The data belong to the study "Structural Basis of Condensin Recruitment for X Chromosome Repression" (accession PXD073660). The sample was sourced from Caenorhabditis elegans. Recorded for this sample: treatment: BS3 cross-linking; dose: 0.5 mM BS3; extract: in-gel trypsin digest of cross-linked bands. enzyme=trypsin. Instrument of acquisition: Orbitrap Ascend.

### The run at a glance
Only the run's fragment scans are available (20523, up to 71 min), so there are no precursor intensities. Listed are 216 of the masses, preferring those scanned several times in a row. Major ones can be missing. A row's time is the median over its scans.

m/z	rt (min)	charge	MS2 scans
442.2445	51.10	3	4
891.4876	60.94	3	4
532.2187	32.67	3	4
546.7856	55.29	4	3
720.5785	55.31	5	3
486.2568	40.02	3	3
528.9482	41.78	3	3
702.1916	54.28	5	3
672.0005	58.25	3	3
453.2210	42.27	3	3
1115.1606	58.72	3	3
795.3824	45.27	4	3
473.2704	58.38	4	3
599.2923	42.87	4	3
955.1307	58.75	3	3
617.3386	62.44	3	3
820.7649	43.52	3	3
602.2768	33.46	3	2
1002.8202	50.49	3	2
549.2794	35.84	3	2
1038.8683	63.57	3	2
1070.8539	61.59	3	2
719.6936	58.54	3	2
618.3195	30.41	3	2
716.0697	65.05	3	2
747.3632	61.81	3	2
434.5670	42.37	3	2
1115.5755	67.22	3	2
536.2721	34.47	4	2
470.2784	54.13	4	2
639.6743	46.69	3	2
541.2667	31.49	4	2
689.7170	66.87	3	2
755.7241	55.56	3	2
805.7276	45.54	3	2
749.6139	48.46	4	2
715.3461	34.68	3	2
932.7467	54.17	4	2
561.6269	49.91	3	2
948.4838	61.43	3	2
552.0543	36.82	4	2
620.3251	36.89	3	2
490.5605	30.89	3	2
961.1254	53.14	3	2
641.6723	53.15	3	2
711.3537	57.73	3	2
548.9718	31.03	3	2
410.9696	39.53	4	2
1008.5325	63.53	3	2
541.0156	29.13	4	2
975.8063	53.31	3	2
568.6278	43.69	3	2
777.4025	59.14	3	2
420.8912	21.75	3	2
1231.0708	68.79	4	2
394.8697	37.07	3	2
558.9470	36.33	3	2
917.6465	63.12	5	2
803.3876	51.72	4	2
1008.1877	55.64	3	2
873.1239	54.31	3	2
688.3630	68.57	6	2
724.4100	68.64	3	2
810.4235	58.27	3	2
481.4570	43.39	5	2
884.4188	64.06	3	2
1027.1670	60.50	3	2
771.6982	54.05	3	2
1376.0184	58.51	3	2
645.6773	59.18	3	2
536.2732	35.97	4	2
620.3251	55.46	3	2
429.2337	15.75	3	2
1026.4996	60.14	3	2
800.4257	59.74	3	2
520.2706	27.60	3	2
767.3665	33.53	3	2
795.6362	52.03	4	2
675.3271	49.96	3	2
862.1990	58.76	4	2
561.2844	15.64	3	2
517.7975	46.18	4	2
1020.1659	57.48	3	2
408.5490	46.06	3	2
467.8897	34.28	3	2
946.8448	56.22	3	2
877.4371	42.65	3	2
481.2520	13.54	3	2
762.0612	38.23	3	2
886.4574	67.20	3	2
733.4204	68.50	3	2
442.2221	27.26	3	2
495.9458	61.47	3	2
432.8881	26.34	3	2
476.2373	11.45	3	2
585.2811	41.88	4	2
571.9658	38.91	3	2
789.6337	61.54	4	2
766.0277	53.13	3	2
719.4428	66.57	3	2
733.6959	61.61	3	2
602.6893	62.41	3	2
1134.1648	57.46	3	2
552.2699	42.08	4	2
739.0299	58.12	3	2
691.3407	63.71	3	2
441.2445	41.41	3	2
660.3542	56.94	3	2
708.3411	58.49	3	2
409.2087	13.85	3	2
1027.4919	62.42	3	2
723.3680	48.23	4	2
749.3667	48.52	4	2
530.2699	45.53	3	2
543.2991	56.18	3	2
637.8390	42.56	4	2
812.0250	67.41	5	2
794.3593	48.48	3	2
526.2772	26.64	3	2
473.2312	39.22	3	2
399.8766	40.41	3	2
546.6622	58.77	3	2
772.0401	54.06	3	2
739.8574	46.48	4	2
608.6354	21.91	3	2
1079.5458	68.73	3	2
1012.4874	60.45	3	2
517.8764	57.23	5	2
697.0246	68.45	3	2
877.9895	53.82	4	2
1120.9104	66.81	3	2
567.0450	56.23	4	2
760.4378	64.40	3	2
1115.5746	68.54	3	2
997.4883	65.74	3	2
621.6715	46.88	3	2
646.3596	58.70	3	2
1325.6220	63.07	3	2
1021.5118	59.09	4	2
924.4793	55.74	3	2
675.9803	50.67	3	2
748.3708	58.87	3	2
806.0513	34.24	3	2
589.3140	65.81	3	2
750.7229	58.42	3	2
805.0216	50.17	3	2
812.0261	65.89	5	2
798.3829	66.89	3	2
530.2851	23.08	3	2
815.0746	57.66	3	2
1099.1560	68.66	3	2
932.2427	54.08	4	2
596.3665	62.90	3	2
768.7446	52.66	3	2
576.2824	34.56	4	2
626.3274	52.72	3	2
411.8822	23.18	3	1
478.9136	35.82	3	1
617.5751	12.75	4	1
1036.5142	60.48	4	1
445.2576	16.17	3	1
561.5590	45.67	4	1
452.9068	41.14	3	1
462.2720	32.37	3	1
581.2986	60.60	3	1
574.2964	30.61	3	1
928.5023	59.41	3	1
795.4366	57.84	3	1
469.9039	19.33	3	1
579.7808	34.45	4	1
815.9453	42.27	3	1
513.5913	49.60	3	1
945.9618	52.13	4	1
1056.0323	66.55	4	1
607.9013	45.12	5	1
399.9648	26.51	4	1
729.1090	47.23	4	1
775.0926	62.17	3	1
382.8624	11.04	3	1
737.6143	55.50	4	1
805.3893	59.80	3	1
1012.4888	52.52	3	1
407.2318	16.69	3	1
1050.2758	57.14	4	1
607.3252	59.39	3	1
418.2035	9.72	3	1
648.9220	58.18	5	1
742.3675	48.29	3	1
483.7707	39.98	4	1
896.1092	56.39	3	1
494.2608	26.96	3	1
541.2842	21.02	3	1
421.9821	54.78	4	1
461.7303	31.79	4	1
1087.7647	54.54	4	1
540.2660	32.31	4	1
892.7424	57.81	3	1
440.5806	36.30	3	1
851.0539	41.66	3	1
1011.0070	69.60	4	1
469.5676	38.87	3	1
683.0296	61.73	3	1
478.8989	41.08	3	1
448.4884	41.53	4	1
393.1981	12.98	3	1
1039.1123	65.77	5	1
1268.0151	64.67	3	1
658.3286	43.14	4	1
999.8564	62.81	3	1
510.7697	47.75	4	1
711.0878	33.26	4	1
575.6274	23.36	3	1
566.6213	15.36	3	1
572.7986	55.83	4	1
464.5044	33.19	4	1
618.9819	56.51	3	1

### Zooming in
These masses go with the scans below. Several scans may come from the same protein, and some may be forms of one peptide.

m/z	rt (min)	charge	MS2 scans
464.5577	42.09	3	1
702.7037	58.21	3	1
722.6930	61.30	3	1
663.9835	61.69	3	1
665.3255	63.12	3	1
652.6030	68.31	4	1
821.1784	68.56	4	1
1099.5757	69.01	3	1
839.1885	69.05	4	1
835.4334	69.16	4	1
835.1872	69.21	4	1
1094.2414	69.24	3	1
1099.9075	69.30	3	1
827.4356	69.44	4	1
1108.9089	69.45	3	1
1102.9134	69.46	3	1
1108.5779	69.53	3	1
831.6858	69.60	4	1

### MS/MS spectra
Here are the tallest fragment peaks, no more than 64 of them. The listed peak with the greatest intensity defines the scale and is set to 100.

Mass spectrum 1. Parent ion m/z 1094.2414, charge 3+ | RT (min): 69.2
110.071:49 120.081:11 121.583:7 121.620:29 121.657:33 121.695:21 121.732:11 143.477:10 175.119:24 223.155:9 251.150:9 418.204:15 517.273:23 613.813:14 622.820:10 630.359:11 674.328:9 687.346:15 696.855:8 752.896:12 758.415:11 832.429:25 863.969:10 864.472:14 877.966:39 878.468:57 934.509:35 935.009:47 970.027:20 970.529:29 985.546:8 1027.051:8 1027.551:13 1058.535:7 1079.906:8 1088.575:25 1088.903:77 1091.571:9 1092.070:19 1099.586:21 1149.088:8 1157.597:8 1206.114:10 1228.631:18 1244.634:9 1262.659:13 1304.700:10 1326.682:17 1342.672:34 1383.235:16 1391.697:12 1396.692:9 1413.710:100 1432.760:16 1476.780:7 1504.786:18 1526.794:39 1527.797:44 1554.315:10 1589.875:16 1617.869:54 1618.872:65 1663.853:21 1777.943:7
Leading candidate: MGETVRPSSIVSFLLHIANENNLQIVQDR
Reliability: near certain, 99%
Other candidates: none
Source protein: Condensin complex subunit dpy-26 (dpy-26, G5EGE9)
Labelled peaks: 110.071 is H immonium, 120.081 is F immonium, 175.119 is y1, 223.155 is int. LH-CO, 251.150 is int. LH, 418.204 is y3, 517.273 is y4, 613.813 is b12-H2O 2+, 622.820 is b12 2+, 630.359 is y5, 674.328 is b6, 687.346 is b13-H2O 2+, 752.896 is b14 2+, 758.415 is y6, 832.429 is y14 2+, 877.966 is b16 2+, 878.468 is b16 2+ iso1, 934.509 is b17 2+, 935.009 is b17 2+ iso1, 970.027 is b18 2+, 970.529 is b18 2+ iso1, 985.546 is y8, 1027.051 is b19 2+, 1027.551 is b19 2+ iso1, 1058.535 is b10, 1088.575 is precursor-NH3 3+, 1088.903 is precursor-NH3 3+ iso1, 1091.571 is b20 2+, 1092.070 is b20 2+ iso1, 1099.586 is y9, 1157.597 is b11, 1228.631 is y10, 1244.634 is b12, 1342.672 is y11, 1391.697 is b13, 1396.692 is y12-NH3, 1413.710 is y12, 1476.780 is a14, 1504.786 is b14, 1526.794 is y13, 1527.797 is y13 iso1, 1589.875 is a15, 1617.869 is b15, 1618.872 is b15 iso1, 1663.853 is y14

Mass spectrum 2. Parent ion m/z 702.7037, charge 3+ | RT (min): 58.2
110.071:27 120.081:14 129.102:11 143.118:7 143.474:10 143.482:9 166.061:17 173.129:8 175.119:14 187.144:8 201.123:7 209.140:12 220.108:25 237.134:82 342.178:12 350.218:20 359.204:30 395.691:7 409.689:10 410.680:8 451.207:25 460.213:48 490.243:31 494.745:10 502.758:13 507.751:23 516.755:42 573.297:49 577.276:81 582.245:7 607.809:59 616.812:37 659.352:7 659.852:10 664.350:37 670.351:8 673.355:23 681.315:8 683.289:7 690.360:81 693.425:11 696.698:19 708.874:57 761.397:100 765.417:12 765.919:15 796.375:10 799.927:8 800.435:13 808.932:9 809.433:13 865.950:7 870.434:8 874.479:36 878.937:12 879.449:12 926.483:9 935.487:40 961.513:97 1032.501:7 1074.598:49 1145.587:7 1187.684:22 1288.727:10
Leading candidate: VHINGC[Carbamidomethyl]HTLLSLALSMPSR
Reliability: near certain, 99%
Other candidates: none
Source protein: Condensin complex subunit dpy-26 (dpy-26, G5EGE9)
Labelled peaks: 110.071 is H immonium, 173.129 is int. LS-CO, 175.119 is y1, 201.123 is int. LS, 209.140 is a2, 237.134 is b2, 342.178 is y3-NH3, 350.218 is b3, 359.204 is y3, 409.689 is b7 2+, 451.207 is b8-H2O 2+, 460.213 is b8 2+, 490.243 is y4, 507.751 is b9-H2O 2+, 516.755 is b9 2+, 573.297 is b10 2+, 577.276 is y5, 607.809 is b11-H2O 2+, 616.812 is b11 2+, 664.350 is b12-H2O 2+, 673.355 is b12 2+, 681.315 is b6, 690.360 is y6, 696.698 is precursor-H2O 3+, 708.874 is b13 2+, 761.397 is y7, 765.417 is b14 2+, 765.919 is b14 2+ iso1, 799.927 is b15-H2O 2+, 800.435 is b15-H2O 2+ iso1, 808.932 is b15 2+, 809.433 is b15 2+ iso1, 870.434 is y16-NH3 2+, 874.479 is y8, 878.937 is y16 2+, 926.483 is y17-H2O 2+, 935.487 is y17 2+, 961.513 is y9, 1032.501 is b9, 1074.598 is y10, 1145.587 is b10, 1187.684 is y11, 1288.727 is y12

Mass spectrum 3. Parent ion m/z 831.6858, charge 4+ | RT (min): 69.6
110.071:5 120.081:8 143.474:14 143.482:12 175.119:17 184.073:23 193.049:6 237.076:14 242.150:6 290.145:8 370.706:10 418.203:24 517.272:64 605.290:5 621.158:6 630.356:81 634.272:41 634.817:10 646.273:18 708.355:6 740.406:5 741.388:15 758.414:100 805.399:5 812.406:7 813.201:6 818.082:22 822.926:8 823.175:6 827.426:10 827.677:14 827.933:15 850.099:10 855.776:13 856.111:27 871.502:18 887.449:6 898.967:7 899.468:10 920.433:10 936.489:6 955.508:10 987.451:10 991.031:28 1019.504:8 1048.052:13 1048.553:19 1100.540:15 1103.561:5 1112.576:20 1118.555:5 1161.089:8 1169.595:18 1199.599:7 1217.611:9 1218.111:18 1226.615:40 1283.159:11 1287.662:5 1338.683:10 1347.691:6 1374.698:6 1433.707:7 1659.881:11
Leading candidate: [Carbamyl]-MGETVRPSSIVSFLLHIANENNLQIVQDR
Reliability: long shot, 30%
Other candidates: none
Source protein: Condensin complex subunit dpy-26 (dpy-26, G5EGE9), if the peptide is right
Labelled peaks: 110.071 is H immonium, 120.081 is F immonium, 175.119 is y1, 242.150 is int. LQ, 290.145 is y2, 370.706 is y6-H2O 2+, 418.203 is y3, 517.272 is y4, 630.356 is y5, 740.406 is y6-H2O, 741.388 is y6-NH3, 758.414 is y6, 827.426 is precursor-NH3 4+, 827.677 is precursor-NH3 4+ iso1, 827.933 is precursor-NH3 4+ iso2, 856.111 is b23 3+, 871.502 is y7, 899.468 is b16 2+, 936.489 is b25 3+, 1048.553 is b19 2+, 1161.089 is b21-H2O 2+, 1218.111 is b22-H2O 2+, 1338.683 is b24-H2O 2+, 1347.691 is b24 2+

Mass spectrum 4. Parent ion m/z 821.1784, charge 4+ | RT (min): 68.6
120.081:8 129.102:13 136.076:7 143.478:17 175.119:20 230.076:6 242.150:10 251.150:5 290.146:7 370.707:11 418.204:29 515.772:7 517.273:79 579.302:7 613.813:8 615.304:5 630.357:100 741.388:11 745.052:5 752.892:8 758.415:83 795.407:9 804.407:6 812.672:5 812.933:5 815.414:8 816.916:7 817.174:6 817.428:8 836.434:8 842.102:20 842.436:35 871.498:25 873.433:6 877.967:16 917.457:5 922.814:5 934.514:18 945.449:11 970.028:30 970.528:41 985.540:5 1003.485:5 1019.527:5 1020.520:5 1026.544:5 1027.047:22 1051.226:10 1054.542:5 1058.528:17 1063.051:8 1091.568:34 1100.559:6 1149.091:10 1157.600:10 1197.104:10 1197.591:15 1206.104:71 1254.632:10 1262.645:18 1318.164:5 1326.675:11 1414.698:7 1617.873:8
Compared with scan 1, this peptide measures about 0.98 Da heavier. Recurring here: scan 1's b19 2+, b20 2+, y1, y3, y4, y5, y6 and y8. Shifted by that mass: that scan's y9 to 1100.559, y12 to 1414.698.
Leading candidate: MGETVRPSSIVSFLLHIANEN[Deamidated]NLQIVQDR
Reliability: very likely, 95%
Other candidates: none
Source protein: Condensin complex subunit dpy-26 (dpy-26, G5EGE9)
Labelled peaks: 120.081 is F immonium, 175.119 is y1, 230.076 is int. N[Deamidated]N, 242.150 is int. LQ, 251.150 is int. LH, 290.146 is y2, 370.707 is y6-H2O 2+, 418.204 is y3, 517.273 is y4, 579.302 is b11 2+, 613.813 is b12-H2O 2+, 615.304 is y10 2+, 630.357 is y5, 741.388 is y6-NH3, 752.892 is b14 2+, 758.415 is y6, 804.407 is b22 3+, 816.916 is precursor-NH3 4+, 817.174 is precursor-NH3 4+ iso1, 817.428 is precursor-NH3 4+ iso2, 842.102 is b23 3+, 842.436 is b23 3+ iso1, 871.498 is y7, 877.967 is b16 2+, 917.457 is a9, 934.514 is b17 2+, 945.449 is b9, 970.028 is b18 2+, 970.528 is b18 2+ iso1, 985.540 is y8, 1027.047 is b19 2+, 1054.542 is y18-NH3 2+, 1058.528 is b10, 1063.051 is y18 2+, 1091.568 is b20 2+, 1100.559 is y9, 1149.091 is b21 2+, 1157.600 is b11, 1197.104 is b22-H2O 2+, 1197.591 is b22-NH3 2+, 1206.104 is b22 2+, 1262.645 is b23 2+, 1318.164 is b24-NH3 2+, 1326.675 is b24 2+, 1414.698 is y12, 1617.873 is b15

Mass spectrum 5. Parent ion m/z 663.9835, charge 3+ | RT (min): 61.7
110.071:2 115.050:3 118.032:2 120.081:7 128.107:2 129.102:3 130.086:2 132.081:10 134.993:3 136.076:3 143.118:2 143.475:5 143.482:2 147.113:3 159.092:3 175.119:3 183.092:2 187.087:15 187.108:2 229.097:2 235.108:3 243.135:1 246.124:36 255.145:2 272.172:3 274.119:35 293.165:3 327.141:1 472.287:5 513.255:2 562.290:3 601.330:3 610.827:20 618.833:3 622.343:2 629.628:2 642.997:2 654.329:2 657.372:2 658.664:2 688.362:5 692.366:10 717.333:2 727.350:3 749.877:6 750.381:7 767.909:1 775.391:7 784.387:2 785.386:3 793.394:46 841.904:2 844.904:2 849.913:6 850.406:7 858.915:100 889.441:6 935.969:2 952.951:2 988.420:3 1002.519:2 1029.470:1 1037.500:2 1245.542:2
Leading candidate: no reliable match

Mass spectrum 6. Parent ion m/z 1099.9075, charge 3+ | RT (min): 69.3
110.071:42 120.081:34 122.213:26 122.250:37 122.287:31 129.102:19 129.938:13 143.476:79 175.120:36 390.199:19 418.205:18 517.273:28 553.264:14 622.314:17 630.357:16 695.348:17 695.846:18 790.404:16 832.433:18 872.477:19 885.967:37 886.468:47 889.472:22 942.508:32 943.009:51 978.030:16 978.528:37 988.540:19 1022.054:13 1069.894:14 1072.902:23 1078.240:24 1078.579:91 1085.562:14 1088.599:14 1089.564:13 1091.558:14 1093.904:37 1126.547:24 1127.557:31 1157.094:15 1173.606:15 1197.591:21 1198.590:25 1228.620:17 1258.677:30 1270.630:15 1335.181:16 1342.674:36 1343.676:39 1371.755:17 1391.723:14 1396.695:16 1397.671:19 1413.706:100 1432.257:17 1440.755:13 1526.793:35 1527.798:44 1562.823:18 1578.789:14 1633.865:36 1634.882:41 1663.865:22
Leading candidate: M[Oxidation]GETVRPSSIVSFLLHIANENNLQIVQDR via the M+1 peak
Reliability: toss-up, 40%
Other candidates: none
Source protein: Condensin complex subunit dpy-26 (dpy-26, G5EGE9), if the peptide is right
Labelled peaks: 110.071 is H immonium, 120.081 is F immonium, 175.120 is y1, 418.205 is y3, 517.273 is y4, 630.357 is y5, 695.348 is b13-H2O 2+, 695.846 is b13-NH3 2+, 832.433 is y14 2+, 885.967 is b16 2+, 886.468 is b16 2+ iso1, 942.508 is b17 2+, 943.009 is b17 2+ iso1, 978.030 is b18 2+, 978.528 is b18 2+ iso1, 988.540 is y26 3+, 1078.240 is precursor-CH4SO 3+, 1078.579 is precursor-CH4SO 3+ iso1, 1093.904 is precursor-NH3 3+, 1173.606 is b11, 1228.620 is y10, 1342.674 is y11, 1343.676 is y11 iso1, 1396.695 is y12-NH3, 1413.706 is y12, 1526.793 is y13, 1527.798 is y13 iso1, 1633.865 is b15, 1634.882 is b15 iso1, 1663.865 is y14

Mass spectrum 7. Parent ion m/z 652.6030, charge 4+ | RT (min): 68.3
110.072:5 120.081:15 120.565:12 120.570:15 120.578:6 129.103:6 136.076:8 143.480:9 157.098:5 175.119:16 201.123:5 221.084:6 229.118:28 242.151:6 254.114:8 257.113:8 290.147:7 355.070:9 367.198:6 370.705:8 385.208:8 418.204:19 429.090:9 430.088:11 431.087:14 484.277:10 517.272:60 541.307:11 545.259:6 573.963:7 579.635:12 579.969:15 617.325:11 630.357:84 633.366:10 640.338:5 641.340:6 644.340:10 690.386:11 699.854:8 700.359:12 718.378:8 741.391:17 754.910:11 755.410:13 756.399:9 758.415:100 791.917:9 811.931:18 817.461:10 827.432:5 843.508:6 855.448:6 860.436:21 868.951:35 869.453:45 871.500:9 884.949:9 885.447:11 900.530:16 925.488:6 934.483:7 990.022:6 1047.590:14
Relative to scan 1, this peptide measures about 673.32 Da lighter. Recurring here: scan 1's y1, y3, y4, y5 and y6. Moved by the same mass, divided by the ion's charge: that scan's b10 to 385.208 (b4 here), b11 to 484.277 (b5 here), b13 to 718.378 (b7 here), b16 2+ to 541.307 (b10 2+ here), b18 2+ to 633.366 (b12 2+ here).
Leading candidate: PSSIVSFLLHIANENNLQIVQDR
Reliability: near certain, 99%
Other candidates: none
Source protein: Condensin complex subunit dpy-26 (dpy-26, G5EGE9)
Labelled peaks: 110.072 is H immonium, 120.081 is F immonium, 157.098 is a2, 175.119 is y1, 201.123 is int. SI, 242.151 is int. LQ, 254.114 is b3-H2O, 290.147 is y2, 367.198 is b4-H2O, 370.705 is y6-H2O 2+, 385.208 is b4, 418.204 is y3, 484.277 is b5, 517.272 is y4, 541.307 is b10 2+, 630.357 is y5, 633.366 is b12 2+, 690.386 is b13 2+, 718.378 is b7, 741.391 is y6-NH3, 754.910 is b14 2+, 755.410 is b14 2+ iso1, 758.415 is y6, 811.931 is b15 2+, 860.436 is b16-NH3 2+, 868.951 is b16 2+, 869.453 is b16 2+ iso1, 871.500 is y7, 925.488 is b17 2+

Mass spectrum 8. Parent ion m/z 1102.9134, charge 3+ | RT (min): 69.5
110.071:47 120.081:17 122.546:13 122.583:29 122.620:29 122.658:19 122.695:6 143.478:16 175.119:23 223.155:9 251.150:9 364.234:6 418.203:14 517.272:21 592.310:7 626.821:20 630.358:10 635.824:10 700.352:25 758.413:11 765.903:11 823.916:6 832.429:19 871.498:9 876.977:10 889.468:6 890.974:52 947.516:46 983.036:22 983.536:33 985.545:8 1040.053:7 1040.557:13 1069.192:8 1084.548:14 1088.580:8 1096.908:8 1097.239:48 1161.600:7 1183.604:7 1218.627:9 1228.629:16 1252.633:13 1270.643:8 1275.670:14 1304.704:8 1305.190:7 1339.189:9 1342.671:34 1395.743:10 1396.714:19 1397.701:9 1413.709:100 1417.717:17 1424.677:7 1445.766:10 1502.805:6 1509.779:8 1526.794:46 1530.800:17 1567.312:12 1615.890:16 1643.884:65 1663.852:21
Leading candidate: no reliable match

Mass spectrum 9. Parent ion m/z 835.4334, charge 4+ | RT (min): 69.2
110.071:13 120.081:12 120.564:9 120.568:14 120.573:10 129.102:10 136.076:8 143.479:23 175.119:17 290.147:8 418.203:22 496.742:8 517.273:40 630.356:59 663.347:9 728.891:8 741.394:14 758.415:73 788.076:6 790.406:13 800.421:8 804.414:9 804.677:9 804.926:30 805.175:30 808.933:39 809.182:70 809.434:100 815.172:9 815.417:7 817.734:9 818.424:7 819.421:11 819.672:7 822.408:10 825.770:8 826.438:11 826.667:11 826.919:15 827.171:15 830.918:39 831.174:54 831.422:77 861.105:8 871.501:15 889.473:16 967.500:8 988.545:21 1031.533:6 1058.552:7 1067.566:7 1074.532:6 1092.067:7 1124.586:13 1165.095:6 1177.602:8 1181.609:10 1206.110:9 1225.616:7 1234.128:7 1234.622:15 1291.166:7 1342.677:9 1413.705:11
Leading candidate: unidentified

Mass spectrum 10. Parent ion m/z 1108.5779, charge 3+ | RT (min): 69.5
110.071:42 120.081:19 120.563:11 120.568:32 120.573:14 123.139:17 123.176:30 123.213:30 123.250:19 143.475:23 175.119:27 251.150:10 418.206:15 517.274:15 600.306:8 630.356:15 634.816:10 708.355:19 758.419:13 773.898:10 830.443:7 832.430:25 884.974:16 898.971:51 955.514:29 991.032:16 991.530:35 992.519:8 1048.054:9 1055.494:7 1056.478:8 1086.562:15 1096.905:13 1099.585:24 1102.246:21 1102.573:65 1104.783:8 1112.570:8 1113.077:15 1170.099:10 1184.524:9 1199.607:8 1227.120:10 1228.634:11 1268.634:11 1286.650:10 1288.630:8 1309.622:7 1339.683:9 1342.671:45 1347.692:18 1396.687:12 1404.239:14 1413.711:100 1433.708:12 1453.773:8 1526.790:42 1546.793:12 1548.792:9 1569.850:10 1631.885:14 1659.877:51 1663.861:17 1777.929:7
Leading candidate: unknown

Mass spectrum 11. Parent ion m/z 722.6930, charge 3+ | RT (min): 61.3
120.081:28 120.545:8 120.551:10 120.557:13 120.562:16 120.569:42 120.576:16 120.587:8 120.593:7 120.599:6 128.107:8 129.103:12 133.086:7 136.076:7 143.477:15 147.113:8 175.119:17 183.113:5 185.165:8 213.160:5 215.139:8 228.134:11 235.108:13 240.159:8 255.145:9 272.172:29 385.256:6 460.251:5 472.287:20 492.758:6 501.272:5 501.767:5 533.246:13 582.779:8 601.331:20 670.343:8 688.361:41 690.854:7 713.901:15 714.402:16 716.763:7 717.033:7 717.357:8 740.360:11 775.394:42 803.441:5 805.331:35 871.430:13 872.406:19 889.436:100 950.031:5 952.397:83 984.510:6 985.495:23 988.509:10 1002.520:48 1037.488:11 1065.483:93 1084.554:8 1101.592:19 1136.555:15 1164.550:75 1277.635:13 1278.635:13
Leading candidate: [Acetyl]-RSWMSDFIVLNSSESLPR
Reliability: long shot, 35%
Other candidates: none
Source protein: Condensin complex subunit dpy-26 (dpy-26, G5EGE9), if the peptide is right
Labelled peaks: 120.081 is F immonium, 175.119 is y1, 185.165 is int. IV-CO, 213.160 is int. IV, 228.134 is y4-NH3 2+, 255.145 is y2-NH3, 272.172 is y2, 385.256 is y3, 472.287 is y4, 492.758 is y9-H2O 2+, 501.767 is y9 2+, 533.246 is b8 2+, 582.779 is b9 2+, 601.331 is y5, 688.361 is y6, 775.394 is y7, 805.331 is b6, 871.430 is y8-H2O, 872.406 is y8-NH3, 889.436 is y8, 952.397 is b7, 984.510 is y9-H2O, 985.495 is y9-NH3, 1002.520 is y9, 1037.488 is a8, 1065.483 is b8, 1084.554 is y10-NH3, 1101.592 is y10, 1136.555 is a9, 1164.550 is b9, 1277.635 is b10, 1278.635 is b10 iso1

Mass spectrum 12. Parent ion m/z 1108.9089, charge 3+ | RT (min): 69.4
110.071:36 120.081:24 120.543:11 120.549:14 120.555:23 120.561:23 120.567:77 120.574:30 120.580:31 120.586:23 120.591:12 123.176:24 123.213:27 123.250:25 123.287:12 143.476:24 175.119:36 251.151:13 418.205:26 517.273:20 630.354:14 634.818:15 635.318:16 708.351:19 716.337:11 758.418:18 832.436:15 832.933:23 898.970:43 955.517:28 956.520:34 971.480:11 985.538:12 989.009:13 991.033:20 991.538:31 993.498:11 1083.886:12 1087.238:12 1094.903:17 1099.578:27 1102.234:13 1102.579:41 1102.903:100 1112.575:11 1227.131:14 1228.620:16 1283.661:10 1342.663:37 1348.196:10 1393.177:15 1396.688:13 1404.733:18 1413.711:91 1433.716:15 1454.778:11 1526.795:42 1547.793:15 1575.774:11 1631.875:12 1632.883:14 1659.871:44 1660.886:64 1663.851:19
Leading candidate: M[Oxidation]GETVRPS[Formyl]SIVSFLLHIANENNLQIVQDR
Reliability: long shot, 5%
Other candidates: M[Oxidation]GETVRPSSIVS[Formyl]FLLHIANENNLQIVQDR (long shot, 5%); M[Oxidation]GETVRPSS[Formyl]IVSFLLHIANENNLQIVQDR (long shot, 5%); M[Oxidation]GET[Formyl]VRPSSIVSFLLHIANENNLQIVQDR (long shot, 5%)
Positional isomers that this scan does not fully resolve.
Source protein: Condensin complex subunit dpy-26 (dpy-26, G5EGE9), if the peptide is right
Labelled peaks for the first candidate: 110.071 is H immonium, 120.081 is F immonium, 175.119 is y1, 418.205 is y3, 517.273 is y4, 630.354 is y5, 758.418 is y6, 832.436 is y14 2+, 832.933 is y14 2+ iso1, 956.520 is b17 2+, 985.538 is y8, 1099.578 is y9, 1102.903 is precursor-H2O 3+, 1228.620 is y10, 1342.663 is y11, 1348.196 is b24 2+, 1396.688 is y12-NH3, 1404.733 is b25 2+, 1413.711 is y12, 1526.795 is y13, 1575.774 is b28 2+, 1663.851 is y14

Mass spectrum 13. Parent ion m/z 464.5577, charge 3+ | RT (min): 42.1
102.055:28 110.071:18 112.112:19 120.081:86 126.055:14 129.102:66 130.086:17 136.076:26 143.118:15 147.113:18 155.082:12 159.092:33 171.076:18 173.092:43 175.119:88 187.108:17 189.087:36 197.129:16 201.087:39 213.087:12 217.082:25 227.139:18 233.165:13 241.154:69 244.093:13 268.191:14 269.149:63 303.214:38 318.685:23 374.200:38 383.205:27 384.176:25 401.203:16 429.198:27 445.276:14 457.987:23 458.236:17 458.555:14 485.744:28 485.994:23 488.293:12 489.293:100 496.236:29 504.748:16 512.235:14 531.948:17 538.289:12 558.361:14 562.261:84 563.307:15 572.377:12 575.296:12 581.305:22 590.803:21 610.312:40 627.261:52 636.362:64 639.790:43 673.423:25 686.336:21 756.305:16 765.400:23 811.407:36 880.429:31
Leading candidate: [Delta:H(2)C(2)]-IEDQDEFWKR
Reliability: likely, 65%
Other candidates: none
Source protein: Condensin complex subunit dpy-26 (dpy-26, G5EGE9), if the peptide is right
Labelled peaks: 102.055 is E immonium, 112.112 is a1, 120.081 is F immonium, 159.092 is W immonium, 175.119 is y1, 241.154 is a2, 244.093 is int. DQ, 269.149 is b2, 303.214 is y2, 318.685 is y4 2+, 374.200 is y5-H2O 2+, 383.205 is y5 2+, 384.176 is b3, 458.555 is precursor-H2O 3+, 489.293 is y3, 496.236 is y7-NH3 2+, 504.748 is y7 2+, 512.235 is b4, 562.261 is y8 2+, 627.261 is b5, 636.362 is y4, 756.305 is b6, 765.400 is y5, 880.429 is y6

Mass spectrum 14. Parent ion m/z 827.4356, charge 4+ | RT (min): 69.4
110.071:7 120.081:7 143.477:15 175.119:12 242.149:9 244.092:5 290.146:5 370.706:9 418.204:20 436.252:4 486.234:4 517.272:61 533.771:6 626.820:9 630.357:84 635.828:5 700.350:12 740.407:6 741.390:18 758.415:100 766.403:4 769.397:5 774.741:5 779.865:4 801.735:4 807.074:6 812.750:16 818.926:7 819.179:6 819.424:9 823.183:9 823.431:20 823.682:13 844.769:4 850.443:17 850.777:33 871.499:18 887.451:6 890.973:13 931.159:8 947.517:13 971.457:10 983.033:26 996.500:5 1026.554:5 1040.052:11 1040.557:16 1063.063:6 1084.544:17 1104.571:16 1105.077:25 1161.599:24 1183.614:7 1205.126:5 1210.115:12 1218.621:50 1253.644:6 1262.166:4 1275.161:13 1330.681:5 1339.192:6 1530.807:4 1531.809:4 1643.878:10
Leading candidate: [Delta:H(2)C(2)]-MGETVRPSSIVSFLLHIANENNLQIVQDR
Reliability: long shot, 30%
Other candidates: none
Source protein: Condensin complex subunit dpy-26 (dpy-26, G5EGE9), if the peptide is right
Labelled peaks: 110.071 is H immonium, 120.081 is F immonium, 175.119 is y1, 242.149 is int. LQ, 244.092 is int. NE, 290.146 is y2, 370.706 is y6-H2O 2+, 418.204 is y3, 436.252 is y7 2+, 486.234 is b9 2+, 517.272 is y4, 533.771 is b10-H2O 2+, 626.820 is b12-H2O 2+, 630.357 is y5, 635.828 is b12 2+, 700.350 is b6, 740.407 is y6-H2O, 741.390 is y6-NH3, 758.415 is y6, 774.741 is b21 3+, 812.750 is b22 3+, 823.183 is precursor-NH3 4+, 823.431 is y14-H2O 2+, 850.443 is b23 3+, 850.777 is b23 3+ iso1, 871.499 is y7, 890.973 is b16 2+, 947.517 is b17 2+, 971.457 is b9, 983.033 is b18 2+, 1040.052 is b19 2+, 1040.557 is b19 2+ iso1, 1084.544 is b10, 1104.571 is b20 2+, 1105.077 is b20 2+ iso1, 1161.599 is b21 2+, 1183.614 is b11, 1210.115 is b22-NH3 2+, 1218.621 is b22 2+, 1275.161 is b23 2+, 1330.681 is b24-NH3 2+, 1339.192 is b24 2+, 1530.807 is b14, 1531.809 is b14 iso1, 1643.878 is b15

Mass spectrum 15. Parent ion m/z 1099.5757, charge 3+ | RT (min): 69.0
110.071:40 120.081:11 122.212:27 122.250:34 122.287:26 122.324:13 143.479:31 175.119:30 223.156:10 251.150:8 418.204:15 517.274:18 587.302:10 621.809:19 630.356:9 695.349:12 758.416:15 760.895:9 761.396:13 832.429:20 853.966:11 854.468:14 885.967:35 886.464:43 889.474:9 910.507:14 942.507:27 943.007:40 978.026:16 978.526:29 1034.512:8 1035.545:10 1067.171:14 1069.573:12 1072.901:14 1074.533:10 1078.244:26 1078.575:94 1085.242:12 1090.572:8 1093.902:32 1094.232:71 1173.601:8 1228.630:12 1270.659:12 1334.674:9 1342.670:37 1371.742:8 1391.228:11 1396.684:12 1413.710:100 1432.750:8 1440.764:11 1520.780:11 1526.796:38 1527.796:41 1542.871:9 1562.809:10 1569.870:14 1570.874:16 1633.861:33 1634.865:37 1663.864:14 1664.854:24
Against scan 1, the neutral mass is about 16.00 Da heavier. Shared peaks include scan 1's y5, y6, y10, y11, y12, y13, y14 and y14 2+. Shifted by that mass, divided by the ion's charge: that scan's b10 to 1074.533, b11 to 1173.601, b14 to 1520.780, b14 2+ to 760.895, b15 to 1633.861.
Leading candidate: M[Oxidation]GETVRPSSIVSFLLHIANENNLQIVQDR
Reliability: very likely, 90%
Other candidates: none
Source protein: Condensin complex subunit dpy-26 (dpy-26, G5EGE9)
Labelled peaks: 110.071 is H immonium, 120.081 is F immonium, 175.119 is y1, 223.156 is int. LH-CO, 251.150 is int. LH, 418.204 is y3, 517.274 is y4, 587.302 is b11 2+, 621.809 is b12-H2O 2+, 630.356 is y5, 695.349 is b13-H2O 2+, 758.416 is y6, 760.895 is b14 2+, 761.396 is b14 2+ iso1, 832.429 is y14 2+, 854.468 is y7-NH3, 885.967 is b16 2+, 886.464 is b16 2+ iso1, 942.507 is b17 2+, 943.007 is b17 2+ iso1, 978.026 is b18 2+, 978.526 is b18 2+ iso1, 1074.533 is b10, 1078.244 is precursor-CH4SO 3+, 1078.575 is precursor-CH4SO 3+ iso1, 1090.572 is b20-H2O 2+, 1093.902 is precursor-NH3 3+, 1094.232 is precursor-NH3 3+ iso1, 1173.601 is b11, 1228.630 is y10, 1342.670 is y11, 1396.684 is y12-NH3, 1413.710 is y12, 1520.780 is b14, 1526.796 is y13, 1527.796 is y13 iso1, 1569.870 is b15-CH4SO, 1570.874 is b15-CH4SO iso1, 1633.861 is b15, 1634.865 is b15 iso1, 1663.864 is y14, 1664.854 is y14 iso1

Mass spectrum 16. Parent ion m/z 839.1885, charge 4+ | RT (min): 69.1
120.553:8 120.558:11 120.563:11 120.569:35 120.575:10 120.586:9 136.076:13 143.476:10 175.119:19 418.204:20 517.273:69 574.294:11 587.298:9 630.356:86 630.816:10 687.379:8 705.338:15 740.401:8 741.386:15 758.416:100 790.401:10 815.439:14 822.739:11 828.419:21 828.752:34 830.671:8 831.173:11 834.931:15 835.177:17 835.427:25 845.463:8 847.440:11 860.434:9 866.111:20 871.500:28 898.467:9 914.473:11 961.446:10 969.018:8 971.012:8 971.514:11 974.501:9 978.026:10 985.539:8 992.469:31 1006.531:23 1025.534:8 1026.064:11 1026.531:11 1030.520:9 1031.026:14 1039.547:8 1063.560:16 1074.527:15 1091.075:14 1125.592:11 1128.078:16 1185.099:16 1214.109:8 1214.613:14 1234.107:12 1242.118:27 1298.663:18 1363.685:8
Relative to scan 15, this peptide measures about 57.02 Da heavier. Recurring here: scan 15's b10, b11 2+, y1, y3, y4, y5 and y6. Moved by the same mass, divided by the ion's charge: that scan's b16 2+ to 914.473, b17 2+ to 971.012, b18 2+ to 1006.531.
Leading candidate: M[Oxidation]GETVRPSSIVSFLLH[Carbamidomethyl]IANENNLQIVQDR
Reliability: likely, 80%
Other candidates: MGETVRP[Oxidation]SSIVSFLLH[Carbamidomethyl]IANENNLQIVQDR (long shot, 5%)
Positional isomers that this scan does not fully resolve.
Source protein: Condensin complex subunit dpy-26 (dpy-26, G5EGE9)
Labelled peaks for the first candidate: 175.119 is y1, 418.204 is y3, 517.273 is y4, 574.294 is y14 3+, 587.298 is b11 2+, 630.356 is y5, 630.816 is b12 2+, 740.401 is y6-H2O, 741.386 is y6-NH3, 758.416 is y6, 790.401 is b21 3+, 828.419 is b22 3+, 828.752 is b22 3+ iso1, 834.931 is precursor-NH3 4+, 835.177 is precursor-NH3 4+ iso1, 835.427 is precursor-NH3 4+ iso2, 866.111 is b23 3+, 871.500 is y7, 914.473 is b16 2+, 961.446 is b9, 971.012 is b17 2+, 971.514 is b17 2+ iso1, 985.539 is y8, 1006.531 is b18 2+, 1063.560 is b19 2+, 1074.527 is b10, 1091.075 is y18 2+, 1128.078 is b20 2+, 1185.099 is b21 2+, 1242.118 is b22 2+, 1298.663 is b23 2+

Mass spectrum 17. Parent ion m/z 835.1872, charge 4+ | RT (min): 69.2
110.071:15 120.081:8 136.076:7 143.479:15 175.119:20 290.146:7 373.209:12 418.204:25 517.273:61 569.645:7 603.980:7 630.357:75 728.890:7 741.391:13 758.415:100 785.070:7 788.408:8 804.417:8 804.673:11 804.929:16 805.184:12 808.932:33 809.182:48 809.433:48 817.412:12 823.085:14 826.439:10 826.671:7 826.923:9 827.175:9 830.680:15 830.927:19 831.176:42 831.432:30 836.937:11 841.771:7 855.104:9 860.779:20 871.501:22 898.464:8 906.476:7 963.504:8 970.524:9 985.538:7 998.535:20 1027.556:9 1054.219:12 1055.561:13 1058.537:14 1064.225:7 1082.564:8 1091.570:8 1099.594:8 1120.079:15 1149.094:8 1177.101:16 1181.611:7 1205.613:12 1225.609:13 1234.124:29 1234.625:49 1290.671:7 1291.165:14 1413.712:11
Compared with scan 1, this peptide measures about 57.02 Da heavier. The peaks in common include that scan's y1, y3, y4, y5, y6, y8, y9 and y12. Shifted by that mass, divided by the ion's charge: that scan's b16 2+ to 906.476, b18 2+ to 998.535, b19 2+ to 1055.561, b20 2+ to 1120.079.
Leading candidate: MGETVRPSSIVSFLLH[Carbamidomethyl]IANENNLQIVQDR
Reliability: likely, 80%
Other candidates: none
Source protein: Condensin complex subunit dpy-26 (dpy-26, G5EGE9), if the peptide is right
Labelled peaks: 110.071 is H immonium, 120.081 is F immonium, 175.119 is y1, 290.146 is y2, 418.204 is y3, 517.273 is y4, 630.357 is y5, 741.391 is y6-NH3, 758.415 is y6, 785.070 is b21 3+, 809.433 is b15 2+, 823.085 is b22 3+, 830.680 is precursor-H2O 4+, 830.927 is precursor-NH3 4+, 831.176 is precursor-NH3 4+ iso1, 831.432 is precursor-NH3 4+ iso2, 860.779 is b23 3+, 871.501 is y7, 906.476 is b16 2+, 985.538 is y8, 998.535 is b18 2+, 1055.561 is b19 2+, 1058.537 is b10, 1082.564 is y9-NH3, 1099.594 is y9, 1120.079 is b20 2+, 1177.101 is b21 2+, 1225.609 is b22-NH3 2+, 1234.124 is b22 2+, 1234.625 is b22 2+ iso1, 1290.671 is b23 2+, 1291.165 is b23 2+ iso1, 1413.712 is y12

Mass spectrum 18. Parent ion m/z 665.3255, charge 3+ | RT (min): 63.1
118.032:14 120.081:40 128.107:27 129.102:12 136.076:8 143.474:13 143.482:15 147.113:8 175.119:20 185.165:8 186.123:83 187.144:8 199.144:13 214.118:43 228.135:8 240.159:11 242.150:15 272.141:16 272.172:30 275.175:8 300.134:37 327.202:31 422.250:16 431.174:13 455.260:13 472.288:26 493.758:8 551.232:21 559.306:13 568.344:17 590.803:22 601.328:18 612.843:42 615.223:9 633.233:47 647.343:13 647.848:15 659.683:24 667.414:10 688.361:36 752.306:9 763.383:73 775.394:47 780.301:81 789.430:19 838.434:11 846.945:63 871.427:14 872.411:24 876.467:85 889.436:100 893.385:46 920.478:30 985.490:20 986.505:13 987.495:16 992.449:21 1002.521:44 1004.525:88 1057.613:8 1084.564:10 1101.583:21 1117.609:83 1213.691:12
Leading candidate: [Delta:H(2)C(2)]-SWMSDFIVLNSSESLPR
Reliability: likely, 80%
Other candidates: none
Source protein: Condensin complex subunit dpy-26 (dpy-26, G5EGE9), if the peptide is right
Labelled peaks: 120.081 is F immonium, 175.119 is y1, 228.135 is y4-NH3 2+, 272.141 is a2, 272.172 is y2, 300.134 is b2, 327.202 is int. VLN, 431.174 is b3, 455.260 is y4-NH3, 472.288 is y4, 601.328 is y5, 615.223 is b5-H2O, 633.233 is b5, 688.361 is y6, 752.306 is a6, 775.394 is y7, 780.301 is b6, 871.427 is y8-H2O, 872.411 is y8-NH3, 889.436 is y8, 893.385 is b7, 985.490 is y9-NH3, 992.449 is b8, 1002.521 is y9, 1084.564 is y10-NH3, 1101.583 is y10

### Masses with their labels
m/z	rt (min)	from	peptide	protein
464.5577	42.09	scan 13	[Delta:H(2)C(2)]-IEDQDEFWKR (uncertain)	dpy-26, if the peptide is right
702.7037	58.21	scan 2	VHINGC[Carbamidomethyl]HTLLSLALSMPSR	dpy-26
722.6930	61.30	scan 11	[Acetyl]-RSWMSDFIVLNSSESLPR (only a guess)	dpy-26, if the peptide is right
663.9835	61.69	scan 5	not assigned	-
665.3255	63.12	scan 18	[Delta:H(2)C(2)]-SWMSDFIVLNSSESLPR (uncertain)	dpy-26, if the peptide is right
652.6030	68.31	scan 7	PSSIVSFLLHIANENNLQIVQDR	dpy-26
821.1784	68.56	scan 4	MGETVRPSSIVSFLLHIANEN[Deamidated]NLQIVQDR	dpy-26
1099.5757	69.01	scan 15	M[Oxidation]GETVRPSSIVSFLLHIANENNLQIVQDR	dpy-26
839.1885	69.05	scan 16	M[Oxidation]GETVRPSSIVSFLLH[Carbamidomethyl]IANENNLQIVQDR (site uncertain)	dpy-26
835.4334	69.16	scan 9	not assigned	-
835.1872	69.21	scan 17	MGETVRPSSIVSFLLH[Carbamidomethyl]IANENNLQIVQDR (uncertain)	dpy-26, if the peptide is right
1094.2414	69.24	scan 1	MGETVRPSSIVSFLLHIANENNLQIVQDR	dpy-26
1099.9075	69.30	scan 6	M[Oxidation]GETVRPSSIVSFLLHIANENNLQIVQDR via the M+1 peak (only a guess)	dpy-26, if the peptide is right
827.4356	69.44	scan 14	[Delta:H(2)C(2)]-MGETVRPSSIVSFLLHIANENNLQIVQDR (only a guess)	dpy-26, if the peptide is right
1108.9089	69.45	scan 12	M[Oxidation]GETVRPS[Formyl]SIVSFLLHIANENNLQIVQDR (only a guess)	dpy-26, if the peptide is right
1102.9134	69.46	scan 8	not assigned	-
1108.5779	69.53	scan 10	not assigned	-
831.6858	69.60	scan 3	[Carbamyl]-MGETVRPSSIVSFLLHIANENNLQIVQDR (only a guess)	dpy-26, if the peptide is right

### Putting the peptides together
- Scans 1, 2, 4, 7, 15 and 16: 3 peptides of Condensin complex subunit dpy-26 (dpy-26, G5EGE9). These scans cover residues 1124-1171 of its 1263 residues. Scans 3, 6, 11, 12, 13, 14, 17 and 18 may belong here too.